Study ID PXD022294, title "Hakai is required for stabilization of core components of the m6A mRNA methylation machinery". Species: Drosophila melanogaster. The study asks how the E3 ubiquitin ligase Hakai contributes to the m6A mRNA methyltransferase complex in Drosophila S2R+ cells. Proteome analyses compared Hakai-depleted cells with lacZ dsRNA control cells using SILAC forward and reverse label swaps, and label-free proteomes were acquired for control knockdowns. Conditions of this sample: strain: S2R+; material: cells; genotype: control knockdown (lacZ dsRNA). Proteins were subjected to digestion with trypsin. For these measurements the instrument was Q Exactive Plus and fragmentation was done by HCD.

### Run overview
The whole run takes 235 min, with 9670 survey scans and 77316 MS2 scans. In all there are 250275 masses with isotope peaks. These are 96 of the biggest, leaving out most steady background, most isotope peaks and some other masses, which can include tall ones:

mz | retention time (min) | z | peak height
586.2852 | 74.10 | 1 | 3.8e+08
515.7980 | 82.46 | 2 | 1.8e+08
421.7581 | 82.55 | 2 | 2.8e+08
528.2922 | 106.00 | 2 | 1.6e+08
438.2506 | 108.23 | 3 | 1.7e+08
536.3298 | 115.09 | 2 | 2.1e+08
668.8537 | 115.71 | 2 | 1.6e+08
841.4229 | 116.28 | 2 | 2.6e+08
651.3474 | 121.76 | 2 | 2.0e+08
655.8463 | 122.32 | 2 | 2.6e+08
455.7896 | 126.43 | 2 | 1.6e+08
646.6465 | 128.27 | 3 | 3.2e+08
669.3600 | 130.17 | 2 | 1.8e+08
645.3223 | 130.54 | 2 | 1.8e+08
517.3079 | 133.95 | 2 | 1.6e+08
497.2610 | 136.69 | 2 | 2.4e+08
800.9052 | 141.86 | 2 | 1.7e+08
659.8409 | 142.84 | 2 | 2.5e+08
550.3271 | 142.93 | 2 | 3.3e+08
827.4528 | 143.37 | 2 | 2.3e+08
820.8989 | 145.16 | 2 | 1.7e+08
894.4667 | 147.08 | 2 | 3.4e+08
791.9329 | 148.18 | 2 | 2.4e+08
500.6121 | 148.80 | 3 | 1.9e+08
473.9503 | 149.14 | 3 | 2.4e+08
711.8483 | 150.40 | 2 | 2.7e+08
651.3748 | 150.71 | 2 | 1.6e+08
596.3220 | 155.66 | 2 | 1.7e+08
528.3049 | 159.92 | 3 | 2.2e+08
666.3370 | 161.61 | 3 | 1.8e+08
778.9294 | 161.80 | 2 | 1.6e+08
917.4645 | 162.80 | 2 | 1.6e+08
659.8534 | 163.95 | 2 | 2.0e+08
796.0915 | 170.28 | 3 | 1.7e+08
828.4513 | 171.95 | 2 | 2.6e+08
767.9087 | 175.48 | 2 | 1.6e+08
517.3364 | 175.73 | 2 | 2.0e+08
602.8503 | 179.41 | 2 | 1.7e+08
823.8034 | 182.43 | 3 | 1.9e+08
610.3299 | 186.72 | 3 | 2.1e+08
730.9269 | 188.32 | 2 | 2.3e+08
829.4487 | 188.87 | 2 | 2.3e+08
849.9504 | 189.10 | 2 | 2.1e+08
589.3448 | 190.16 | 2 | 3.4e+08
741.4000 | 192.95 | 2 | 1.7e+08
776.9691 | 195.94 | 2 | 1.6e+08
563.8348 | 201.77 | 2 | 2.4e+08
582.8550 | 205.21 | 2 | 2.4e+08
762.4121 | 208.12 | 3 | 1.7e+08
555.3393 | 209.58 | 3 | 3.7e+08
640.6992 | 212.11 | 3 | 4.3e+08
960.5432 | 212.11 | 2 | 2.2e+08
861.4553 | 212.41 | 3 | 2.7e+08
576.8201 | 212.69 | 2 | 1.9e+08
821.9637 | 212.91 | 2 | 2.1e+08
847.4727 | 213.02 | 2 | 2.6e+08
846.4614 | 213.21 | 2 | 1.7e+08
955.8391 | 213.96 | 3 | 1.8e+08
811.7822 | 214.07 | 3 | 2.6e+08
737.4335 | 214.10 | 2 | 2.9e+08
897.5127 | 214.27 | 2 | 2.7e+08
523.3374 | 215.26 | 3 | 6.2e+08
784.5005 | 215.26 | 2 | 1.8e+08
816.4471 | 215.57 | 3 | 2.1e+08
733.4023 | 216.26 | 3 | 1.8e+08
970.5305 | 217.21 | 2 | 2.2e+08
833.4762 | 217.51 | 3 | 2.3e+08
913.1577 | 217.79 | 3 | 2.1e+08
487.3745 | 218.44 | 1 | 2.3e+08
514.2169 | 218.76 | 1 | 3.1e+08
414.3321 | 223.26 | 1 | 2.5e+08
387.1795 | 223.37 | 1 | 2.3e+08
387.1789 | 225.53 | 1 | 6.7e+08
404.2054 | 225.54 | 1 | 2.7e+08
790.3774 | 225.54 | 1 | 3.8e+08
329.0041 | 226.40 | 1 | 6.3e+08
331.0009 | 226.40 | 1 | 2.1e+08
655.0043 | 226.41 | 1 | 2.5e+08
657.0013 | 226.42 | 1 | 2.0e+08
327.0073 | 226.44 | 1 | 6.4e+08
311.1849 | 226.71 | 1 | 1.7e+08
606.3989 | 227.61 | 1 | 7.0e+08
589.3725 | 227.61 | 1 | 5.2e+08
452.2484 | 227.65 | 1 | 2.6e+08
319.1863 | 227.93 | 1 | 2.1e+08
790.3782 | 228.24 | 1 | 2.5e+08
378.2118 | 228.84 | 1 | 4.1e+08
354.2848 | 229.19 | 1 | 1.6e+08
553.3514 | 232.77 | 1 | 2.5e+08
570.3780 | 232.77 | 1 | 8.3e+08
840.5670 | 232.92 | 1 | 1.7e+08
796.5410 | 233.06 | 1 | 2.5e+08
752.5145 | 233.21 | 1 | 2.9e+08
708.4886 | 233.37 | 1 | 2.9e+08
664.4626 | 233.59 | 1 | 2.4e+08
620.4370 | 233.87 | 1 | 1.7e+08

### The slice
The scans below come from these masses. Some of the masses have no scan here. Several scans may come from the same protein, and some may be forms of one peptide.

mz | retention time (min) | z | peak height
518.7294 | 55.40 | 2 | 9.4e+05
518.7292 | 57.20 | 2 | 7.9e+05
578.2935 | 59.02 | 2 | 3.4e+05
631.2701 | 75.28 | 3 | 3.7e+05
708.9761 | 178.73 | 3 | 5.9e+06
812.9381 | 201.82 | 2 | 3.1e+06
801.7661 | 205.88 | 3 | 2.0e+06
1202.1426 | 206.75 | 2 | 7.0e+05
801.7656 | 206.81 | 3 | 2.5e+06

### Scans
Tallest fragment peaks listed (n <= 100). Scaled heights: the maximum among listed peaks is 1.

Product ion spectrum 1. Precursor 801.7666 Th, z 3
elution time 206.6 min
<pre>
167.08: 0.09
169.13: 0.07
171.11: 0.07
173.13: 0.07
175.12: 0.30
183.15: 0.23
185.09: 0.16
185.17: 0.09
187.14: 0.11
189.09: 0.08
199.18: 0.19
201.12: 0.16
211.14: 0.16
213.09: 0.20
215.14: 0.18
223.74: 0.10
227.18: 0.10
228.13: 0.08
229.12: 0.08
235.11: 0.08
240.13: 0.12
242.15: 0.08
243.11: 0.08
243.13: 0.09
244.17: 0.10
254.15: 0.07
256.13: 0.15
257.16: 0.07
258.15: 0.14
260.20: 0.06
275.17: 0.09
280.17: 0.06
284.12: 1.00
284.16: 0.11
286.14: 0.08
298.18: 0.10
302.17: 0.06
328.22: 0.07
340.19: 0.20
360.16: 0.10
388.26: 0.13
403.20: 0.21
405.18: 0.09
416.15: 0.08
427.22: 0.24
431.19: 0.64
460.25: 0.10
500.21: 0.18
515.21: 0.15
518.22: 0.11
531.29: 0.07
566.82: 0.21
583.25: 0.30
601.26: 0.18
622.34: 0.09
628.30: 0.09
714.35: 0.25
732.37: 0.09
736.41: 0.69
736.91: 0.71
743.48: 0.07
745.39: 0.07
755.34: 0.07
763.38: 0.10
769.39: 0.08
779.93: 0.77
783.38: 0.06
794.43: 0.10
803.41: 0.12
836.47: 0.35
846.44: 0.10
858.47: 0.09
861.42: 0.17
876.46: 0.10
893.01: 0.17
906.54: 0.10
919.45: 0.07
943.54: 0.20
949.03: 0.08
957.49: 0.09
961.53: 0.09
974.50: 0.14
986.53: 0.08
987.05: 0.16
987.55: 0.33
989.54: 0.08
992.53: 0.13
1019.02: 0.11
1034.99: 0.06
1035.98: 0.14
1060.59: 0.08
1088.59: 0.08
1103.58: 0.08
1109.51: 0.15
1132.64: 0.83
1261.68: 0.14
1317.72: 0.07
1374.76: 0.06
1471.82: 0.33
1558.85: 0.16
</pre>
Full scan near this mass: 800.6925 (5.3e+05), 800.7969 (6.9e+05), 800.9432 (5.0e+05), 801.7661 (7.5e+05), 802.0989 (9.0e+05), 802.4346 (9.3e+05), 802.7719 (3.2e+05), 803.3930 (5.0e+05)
Putative peptide: [Delta:H(2)C(2)]-AGEFSTLLSPLEPEYKQVLQK 0.85
Identified fragments: 167.08 int SP-H2O, 173.13 int LS-CO, 183.15 int PL-CO, 185.09 int SP, 187.14 int TL-CO, 189.09 int ST, 199.18 int LL-CO, 201.12 int LS, 211.14 int PL, 215.14 int TL, 227.18 int LL, 228.13 int QV, 235.11 int FS, 242.15 int LQ, 243.13 int LE, 244.17 y(4)(2+), 256.13 a(3), 257.16 y(2)-H2O, 258.15 y(2)-NH3, 275.17 y(2), 280.17 int LSP-H2O, 284.12 b(3), 284.16 int STL-H2O, 298.18 int LSP, 302.17 int STL, 328.22 int TLL, 340.19 int PLE, 388.26 y(3), 403.20 a(4), 427.22 int SPLE, 431.19 b(4), 500.21 b(5)-H2O, 518.22 b(5), 566.82 y(9)(2+), 601.26 b(6)-H2O, 622.34 y(10)-H2O(2+), 714.35 b(7)-H2O, 736.41 y(12)(2+), 736.91 y(12)(2+) iso1, 743.48 y(6), 745.39 int PEYKQV, 779.93 y(13)(2+), 836.47 y(14)(2+), 893.01 y(15)(2+), 906.54 y(7), 943.54 y(16)(2+), 987.05 y(17)(2+), 987.55 y(17)(2+) iso1, 1060.59 y(18)(2+), 1132.64 y(9), 1261.68 y(10), 1374.76 y(11), 1471.82 y(12), 1558.85 y(13)

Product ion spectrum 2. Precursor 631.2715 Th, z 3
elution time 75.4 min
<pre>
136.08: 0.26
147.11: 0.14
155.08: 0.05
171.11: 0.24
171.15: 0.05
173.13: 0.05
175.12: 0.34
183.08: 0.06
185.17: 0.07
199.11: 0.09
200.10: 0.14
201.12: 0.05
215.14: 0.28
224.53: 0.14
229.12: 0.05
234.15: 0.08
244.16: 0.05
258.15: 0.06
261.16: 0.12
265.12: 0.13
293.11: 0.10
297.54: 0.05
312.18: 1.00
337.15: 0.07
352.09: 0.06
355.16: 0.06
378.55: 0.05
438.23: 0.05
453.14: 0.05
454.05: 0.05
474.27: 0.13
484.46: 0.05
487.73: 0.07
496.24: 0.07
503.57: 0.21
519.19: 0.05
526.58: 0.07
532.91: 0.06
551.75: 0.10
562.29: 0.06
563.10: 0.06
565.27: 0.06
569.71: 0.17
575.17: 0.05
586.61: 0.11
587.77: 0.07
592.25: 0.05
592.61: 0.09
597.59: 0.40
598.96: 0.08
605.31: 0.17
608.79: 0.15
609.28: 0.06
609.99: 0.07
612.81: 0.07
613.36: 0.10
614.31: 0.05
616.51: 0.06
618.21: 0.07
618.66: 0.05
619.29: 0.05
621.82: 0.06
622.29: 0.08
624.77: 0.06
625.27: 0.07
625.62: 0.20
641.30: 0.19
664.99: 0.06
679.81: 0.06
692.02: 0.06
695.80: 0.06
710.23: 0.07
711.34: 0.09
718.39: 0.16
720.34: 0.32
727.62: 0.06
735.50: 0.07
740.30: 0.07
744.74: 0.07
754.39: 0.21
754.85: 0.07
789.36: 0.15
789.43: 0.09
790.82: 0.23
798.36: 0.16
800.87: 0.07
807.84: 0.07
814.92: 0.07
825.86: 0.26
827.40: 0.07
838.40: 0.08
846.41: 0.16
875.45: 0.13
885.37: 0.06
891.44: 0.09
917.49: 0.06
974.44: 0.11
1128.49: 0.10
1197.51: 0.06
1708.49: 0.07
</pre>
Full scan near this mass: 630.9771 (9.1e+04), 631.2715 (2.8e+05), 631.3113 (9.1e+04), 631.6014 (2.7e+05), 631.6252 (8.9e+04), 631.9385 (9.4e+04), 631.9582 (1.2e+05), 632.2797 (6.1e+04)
Putative peptide: unknown

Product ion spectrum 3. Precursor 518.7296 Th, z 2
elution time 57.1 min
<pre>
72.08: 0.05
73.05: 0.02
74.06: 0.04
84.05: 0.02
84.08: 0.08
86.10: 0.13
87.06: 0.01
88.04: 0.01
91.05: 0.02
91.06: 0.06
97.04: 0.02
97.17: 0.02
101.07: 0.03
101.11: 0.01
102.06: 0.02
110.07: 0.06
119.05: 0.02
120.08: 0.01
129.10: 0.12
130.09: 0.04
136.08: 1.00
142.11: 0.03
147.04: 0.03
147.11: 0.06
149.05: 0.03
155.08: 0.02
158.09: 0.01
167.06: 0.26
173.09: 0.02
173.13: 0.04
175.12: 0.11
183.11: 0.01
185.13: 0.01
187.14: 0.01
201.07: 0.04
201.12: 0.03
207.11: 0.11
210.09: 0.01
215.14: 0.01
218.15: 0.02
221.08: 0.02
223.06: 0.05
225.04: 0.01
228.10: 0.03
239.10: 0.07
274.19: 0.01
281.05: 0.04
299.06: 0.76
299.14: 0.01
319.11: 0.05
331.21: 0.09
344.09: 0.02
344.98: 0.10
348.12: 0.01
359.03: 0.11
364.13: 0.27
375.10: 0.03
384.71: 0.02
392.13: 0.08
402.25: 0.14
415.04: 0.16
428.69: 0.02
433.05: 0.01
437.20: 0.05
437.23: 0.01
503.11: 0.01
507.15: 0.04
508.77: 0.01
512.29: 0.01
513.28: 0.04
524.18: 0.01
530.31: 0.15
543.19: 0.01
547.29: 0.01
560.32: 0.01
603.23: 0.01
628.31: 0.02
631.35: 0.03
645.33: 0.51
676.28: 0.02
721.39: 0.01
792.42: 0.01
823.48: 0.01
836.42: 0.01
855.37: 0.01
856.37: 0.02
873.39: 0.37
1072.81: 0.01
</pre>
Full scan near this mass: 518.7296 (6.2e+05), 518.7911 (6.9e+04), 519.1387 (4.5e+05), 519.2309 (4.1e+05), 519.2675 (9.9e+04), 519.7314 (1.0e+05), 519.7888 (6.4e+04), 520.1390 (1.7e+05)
Putative peptide: YC[Nethylmaleimide]DQAGVR 0.99
Identified fragments: 72.08 imm V, 84.05 imm Q-NH3, 88.04 imm D, 101.07 imm Q, 136.08 imm Y, 158.09 y(1)-NH3, 175.12 y(1), 274.19 y(2), 331.21 y(3), 344.09 int C[Nethylmaleimide]D, 364.13 a(2), 392.13 b(2), 402.25 y(4), 428.69 y(7)-NH3(2+), 437.20 y(7)(2+), 507.15 b(3), 513.28 y(5)-NH3, 530.31 y(5), 543.19 int C[Nethylmaleimide]DQA, 628.31 y(6)-NH3, 645.33 y(6), 855.37 y(7)-H2O, 856.37 y(7)-NH3, 873.39 y(7)

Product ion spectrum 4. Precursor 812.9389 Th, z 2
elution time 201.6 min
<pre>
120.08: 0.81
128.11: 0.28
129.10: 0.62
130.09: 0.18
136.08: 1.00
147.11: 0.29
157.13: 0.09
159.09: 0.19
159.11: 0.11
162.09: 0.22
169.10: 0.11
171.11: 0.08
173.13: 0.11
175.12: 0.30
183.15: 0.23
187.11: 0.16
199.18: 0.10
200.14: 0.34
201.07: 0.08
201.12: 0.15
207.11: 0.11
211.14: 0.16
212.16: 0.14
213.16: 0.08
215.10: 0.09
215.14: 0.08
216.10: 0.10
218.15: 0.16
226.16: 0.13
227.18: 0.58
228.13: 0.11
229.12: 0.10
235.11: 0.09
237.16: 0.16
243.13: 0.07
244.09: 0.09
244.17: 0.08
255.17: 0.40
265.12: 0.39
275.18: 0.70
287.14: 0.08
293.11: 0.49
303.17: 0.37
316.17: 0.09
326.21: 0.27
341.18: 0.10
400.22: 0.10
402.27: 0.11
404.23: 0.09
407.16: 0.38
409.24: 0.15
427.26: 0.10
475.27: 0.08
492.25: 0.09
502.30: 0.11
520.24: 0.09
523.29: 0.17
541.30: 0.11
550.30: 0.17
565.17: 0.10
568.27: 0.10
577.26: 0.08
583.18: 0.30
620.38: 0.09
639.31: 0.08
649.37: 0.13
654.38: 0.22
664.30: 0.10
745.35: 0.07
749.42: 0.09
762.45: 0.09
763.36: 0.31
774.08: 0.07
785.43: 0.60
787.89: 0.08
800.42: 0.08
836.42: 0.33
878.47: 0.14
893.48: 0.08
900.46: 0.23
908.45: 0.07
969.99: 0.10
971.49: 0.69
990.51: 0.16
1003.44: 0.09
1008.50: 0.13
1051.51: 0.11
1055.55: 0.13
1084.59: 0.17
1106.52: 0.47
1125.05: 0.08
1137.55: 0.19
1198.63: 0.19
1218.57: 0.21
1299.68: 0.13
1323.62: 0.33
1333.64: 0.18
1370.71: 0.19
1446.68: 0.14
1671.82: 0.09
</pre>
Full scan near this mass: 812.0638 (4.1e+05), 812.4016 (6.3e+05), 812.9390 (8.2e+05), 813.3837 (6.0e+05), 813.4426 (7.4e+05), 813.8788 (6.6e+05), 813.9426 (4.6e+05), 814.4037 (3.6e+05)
Putative peptide: no confident match
Several fragments fit a peptide of similar m/z: YENIC[Nethylmaleimide]EEAFALAK/2 at m/z 813.38, with 147.11 y(1), 218.15 y(2), 293.11 b(2), 402.27 y(4), 407.16 b(3), 520.24 b(4), 620.38 y(6), 749.42 y(7), 878.47 y(8), 1106.52 y(9), 1333.64 y(11)

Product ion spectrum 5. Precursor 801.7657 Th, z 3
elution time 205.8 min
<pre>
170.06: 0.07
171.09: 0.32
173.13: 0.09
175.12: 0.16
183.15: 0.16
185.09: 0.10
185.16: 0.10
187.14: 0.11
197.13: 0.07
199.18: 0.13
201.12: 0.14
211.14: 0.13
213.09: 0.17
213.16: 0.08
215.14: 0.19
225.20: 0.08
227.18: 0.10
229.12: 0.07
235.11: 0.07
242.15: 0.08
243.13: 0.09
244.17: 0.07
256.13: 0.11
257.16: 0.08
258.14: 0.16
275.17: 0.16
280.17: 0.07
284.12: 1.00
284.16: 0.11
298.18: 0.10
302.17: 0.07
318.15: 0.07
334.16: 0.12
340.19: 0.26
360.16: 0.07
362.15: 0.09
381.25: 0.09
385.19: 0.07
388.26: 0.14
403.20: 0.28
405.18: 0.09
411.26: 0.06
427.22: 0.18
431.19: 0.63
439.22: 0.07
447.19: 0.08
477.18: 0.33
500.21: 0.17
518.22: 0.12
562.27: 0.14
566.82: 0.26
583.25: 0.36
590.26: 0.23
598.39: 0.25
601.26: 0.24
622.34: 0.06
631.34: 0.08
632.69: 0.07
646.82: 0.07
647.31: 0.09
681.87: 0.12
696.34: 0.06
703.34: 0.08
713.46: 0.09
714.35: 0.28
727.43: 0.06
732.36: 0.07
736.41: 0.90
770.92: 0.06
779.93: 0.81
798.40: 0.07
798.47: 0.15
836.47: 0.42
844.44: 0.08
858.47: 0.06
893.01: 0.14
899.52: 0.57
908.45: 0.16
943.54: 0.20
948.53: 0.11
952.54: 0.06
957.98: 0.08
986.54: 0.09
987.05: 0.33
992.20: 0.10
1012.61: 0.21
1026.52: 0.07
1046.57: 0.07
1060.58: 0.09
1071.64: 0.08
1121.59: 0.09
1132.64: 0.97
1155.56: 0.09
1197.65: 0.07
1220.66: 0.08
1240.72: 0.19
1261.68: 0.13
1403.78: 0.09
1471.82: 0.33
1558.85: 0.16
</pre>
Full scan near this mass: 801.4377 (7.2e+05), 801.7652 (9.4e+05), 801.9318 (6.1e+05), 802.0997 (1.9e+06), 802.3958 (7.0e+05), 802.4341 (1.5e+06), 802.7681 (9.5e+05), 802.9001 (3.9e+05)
Same precursor as scan 1. Shared peaks include scan 1's y(12)(2+), y(13), y(13)(2+), y(14)(2+), y(15)(2+), y(16)(2+), y(17)(2+) and y(18)(2+).
Putative peptide: [Delta:H(2)C(2)]-AGEFSTLLSPLEPEYKQVLQK 0.85
Identified fragments: 173.13 int LS-CO, 183.15 int PL-CO, 185.09 int SP, 185.16 int VL-CO, 187.14 int TL-CO, 197.13 int TL-H2O, 199.18 int LL-CO, 201.12 int LS, 211.14 int PL, 213.16 int VL, 215.14 int TL, 227.18 int LL, 235.11 int FS, 242.15 int LQ, 243.13 int LE, 244.17 y(4)(2+), 256.13 a(3), 257.16 y(2)-H2O, 258.14 y(2)-NH3, 275.17 y(2), 280.17 int LSP-H2O, 284.12 b(3), 284.16 int STL-H2O, 298.18 int LSP, 302.17 int STL, 340.19 int PLE, 388.26 y(3), 403.20 a(4), 411.26 int LLSP, 427.22 int SPLE, 431.19 b(4), 500.21 b(5)-H2O, 518.22 b(5), 566.82 y(9)(2+), 601.26 b(6)-H2O, 622.34 y(10)-H2O(2+), 631.34 y(10)(2+), 714.35 b(7)-H2O, 732.36 b(7), 736.41 y(12)(2+), 770.92 y(13)-H2O(2+), 779.93 y(13)(2+), 836.47 y(14)(2+), 893.01 y(15)(2+), 943.54 y(16)(2+), 987.05 y(17)(2+), 1060.58 y(18)(2+), 1132.64 y(9), 1261.68 y(10), 1471.82 y(12), 1558.85 y(13)

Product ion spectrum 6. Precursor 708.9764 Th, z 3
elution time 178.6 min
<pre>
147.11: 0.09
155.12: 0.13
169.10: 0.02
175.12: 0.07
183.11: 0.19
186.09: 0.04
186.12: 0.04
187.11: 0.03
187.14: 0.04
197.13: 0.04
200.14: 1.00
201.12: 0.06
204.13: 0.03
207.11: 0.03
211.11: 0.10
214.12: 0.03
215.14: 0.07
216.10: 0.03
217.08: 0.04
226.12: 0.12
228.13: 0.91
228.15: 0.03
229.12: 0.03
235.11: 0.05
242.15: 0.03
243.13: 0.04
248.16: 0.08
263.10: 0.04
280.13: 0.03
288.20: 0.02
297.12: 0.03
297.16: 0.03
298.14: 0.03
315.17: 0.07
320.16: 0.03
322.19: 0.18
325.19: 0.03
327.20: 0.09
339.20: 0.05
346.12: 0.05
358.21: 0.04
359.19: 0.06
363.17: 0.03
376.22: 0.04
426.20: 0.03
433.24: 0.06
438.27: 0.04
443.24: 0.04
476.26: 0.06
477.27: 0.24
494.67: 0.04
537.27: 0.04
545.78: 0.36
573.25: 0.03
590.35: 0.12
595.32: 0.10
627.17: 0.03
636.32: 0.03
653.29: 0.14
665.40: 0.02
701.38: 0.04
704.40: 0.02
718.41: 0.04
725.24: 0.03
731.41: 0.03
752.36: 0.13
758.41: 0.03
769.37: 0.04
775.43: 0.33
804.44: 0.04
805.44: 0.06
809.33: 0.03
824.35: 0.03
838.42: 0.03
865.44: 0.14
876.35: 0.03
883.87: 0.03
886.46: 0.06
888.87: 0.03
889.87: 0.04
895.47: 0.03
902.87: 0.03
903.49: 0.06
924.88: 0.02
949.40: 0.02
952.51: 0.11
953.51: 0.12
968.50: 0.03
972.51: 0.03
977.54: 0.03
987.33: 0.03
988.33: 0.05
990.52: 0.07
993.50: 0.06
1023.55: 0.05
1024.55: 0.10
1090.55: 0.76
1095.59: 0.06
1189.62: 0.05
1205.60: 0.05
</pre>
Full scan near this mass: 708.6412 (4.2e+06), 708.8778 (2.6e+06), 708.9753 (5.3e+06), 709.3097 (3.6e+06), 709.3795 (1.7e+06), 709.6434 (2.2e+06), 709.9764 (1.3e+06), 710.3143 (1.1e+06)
Putative peptide: no confident match
Several fragments fit a peptide of similar m/z: LNVPQLVSEDFR/2 at m/z 708.88, with 175.12 y(1), 228.13 b(2), 322.19 y(2), 327.20 b(3), 653.29 y(5), 665.40 b(6), 752.36 y(6), 865.44 y(7), 993.50 y(8), 1090.55 y(9), 1189.62 y(10)

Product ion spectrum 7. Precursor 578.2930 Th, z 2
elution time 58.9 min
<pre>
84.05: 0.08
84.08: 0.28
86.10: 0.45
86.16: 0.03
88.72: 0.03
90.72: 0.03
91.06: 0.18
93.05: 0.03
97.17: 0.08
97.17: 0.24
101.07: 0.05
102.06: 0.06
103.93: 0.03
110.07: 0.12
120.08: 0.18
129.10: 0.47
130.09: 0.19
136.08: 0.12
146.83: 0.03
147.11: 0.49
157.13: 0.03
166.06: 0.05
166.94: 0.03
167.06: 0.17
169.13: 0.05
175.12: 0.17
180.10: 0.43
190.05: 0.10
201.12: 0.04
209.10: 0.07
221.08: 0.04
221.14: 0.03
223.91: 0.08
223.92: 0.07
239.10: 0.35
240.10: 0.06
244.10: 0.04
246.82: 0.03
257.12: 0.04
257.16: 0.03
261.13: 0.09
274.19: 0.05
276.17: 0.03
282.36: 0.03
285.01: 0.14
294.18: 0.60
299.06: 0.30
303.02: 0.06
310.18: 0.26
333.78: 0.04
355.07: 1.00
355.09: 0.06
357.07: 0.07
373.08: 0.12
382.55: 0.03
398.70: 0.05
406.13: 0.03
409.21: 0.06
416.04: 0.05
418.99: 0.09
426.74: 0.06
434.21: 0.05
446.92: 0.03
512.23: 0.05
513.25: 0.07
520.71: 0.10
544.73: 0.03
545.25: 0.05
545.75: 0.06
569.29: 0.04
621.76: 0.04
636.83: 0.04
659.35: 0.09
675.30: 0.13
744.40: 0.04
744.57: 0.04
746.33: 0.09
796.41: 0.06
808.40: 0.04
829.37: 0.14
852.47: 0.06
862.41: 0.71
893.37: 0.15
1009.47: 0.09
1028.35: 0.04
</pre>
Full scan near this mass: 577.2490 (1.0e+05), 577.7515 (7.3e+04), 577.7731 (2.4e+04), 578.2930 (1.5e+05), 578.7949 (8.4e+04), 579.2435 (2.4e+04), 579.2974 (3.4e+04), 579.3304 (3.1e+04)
Putative peptide: no confident match

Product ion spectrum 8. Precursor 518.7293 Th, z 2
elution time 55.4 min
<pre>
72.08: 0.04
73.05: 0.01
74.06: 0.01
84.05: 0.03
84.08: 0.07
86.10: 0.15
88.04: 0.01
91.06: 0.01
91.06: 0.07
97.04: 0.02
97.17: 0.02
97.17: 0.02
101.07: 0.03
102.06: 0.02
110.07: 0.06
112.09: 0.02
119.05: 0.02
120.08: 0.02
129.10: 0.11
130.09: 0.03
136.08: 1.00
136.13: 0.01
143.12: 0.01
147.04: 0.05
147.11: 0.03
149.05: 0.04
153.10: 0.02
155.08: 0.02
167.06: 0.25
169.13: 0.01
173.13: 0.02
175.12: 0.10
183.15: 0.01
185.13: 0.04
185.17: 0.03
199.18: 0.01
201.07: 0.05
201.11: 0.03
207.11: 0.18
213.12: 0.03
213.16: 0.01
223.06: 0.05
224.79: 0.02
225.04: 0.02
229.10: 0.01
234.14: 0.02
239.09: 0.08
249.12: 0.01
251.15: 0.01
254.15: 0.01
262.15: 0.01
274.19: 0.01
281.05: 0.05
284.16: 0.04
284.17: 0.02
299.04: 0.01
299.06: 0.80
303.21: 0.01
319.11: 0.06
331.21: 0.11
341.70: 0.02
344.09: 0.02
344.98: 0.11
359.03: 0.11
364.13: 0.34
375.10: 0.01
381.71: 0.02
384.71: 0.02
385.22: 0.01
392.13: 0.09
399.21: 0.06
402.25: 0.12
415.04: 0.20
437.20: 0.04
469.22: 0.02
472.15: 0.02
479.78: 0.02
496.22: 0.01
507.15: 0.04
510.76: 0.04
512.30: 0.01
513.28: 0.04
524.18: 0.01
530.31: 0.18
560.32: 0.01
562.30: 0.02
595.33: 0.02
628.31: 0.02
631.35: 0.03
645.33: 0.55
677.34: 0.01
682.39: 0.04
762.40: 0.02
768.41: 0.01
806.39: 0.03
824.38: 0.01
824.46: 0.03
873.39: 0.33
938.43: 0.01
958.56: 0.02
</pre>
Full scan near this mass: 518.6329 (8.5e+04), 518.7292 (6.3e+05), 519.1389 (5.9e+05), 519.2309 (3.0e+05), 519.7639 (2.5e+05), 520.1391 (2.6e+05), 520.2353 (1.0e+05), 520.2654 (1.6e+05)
Same precursor as scan 3, but 2 min earlier. Shared peaks include that scan's y(1), y(2), y(3), y(4), y(5), y(6), y(7) and y(7)(2+).
Putative peptide: YC[Nethylmaleimide]DQAGVR 0.99
Identified fragments: 72.08 imm V, 84.05 imm Q-NH3, 88.04 imm D, 101.07 imm Q, 112.09 imm R-NH3, 136.08 imm Y, 175.12 y(1), 274.19 y(2), 331.21 y(3), 344.09 int C[Nethylmaleimide]D, 364.13 a(2), 385.22 y(4)-NH3, 392.13 b(2), 402.25 y(4), 437.20 y(7)(2+), 472.15 int C[Nethylmaleimide]DQ, 507.15 b(3), 513.28 y(5)-NH3, 530.31 y(5), 628.31 y(6)-NH3, 645.33 y(6), 873.39 y(7)

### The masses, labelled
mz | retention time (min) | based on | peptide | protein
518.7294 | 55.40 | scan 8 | YC[Nethylmaleimide]DQAGVR | Cse1
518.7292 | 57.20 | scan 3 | YC[Nethylmaleimide]DQAGVR | Cse1
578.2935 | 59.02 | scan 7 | unknown | -
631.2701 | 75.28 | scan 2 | unknown | -
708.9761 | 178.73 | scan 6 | unknown | -
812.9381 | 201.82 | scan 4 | unknown | -
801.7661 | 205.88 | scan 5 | [Delta:H(2)C(2)]-AGEFSTLLSPLEPEYKQVLQK | Cse1
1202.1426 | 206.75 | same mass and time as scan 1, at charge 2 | [Delta:H(2)C(2)]-AGEFSTLLSPLEPEYKQVLQK | Cse1
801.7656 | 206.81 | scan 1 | [Delta:H(2)C(2)]-AGEFSTLLSPLEPEYKQVLQK | Cse1

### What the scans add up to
- Scans 1, 3, 5 and 8: 2 peptides of Exportin-2 (Cse1, Q9XZU1). These scans cover residues 945-973 of its 975 residues.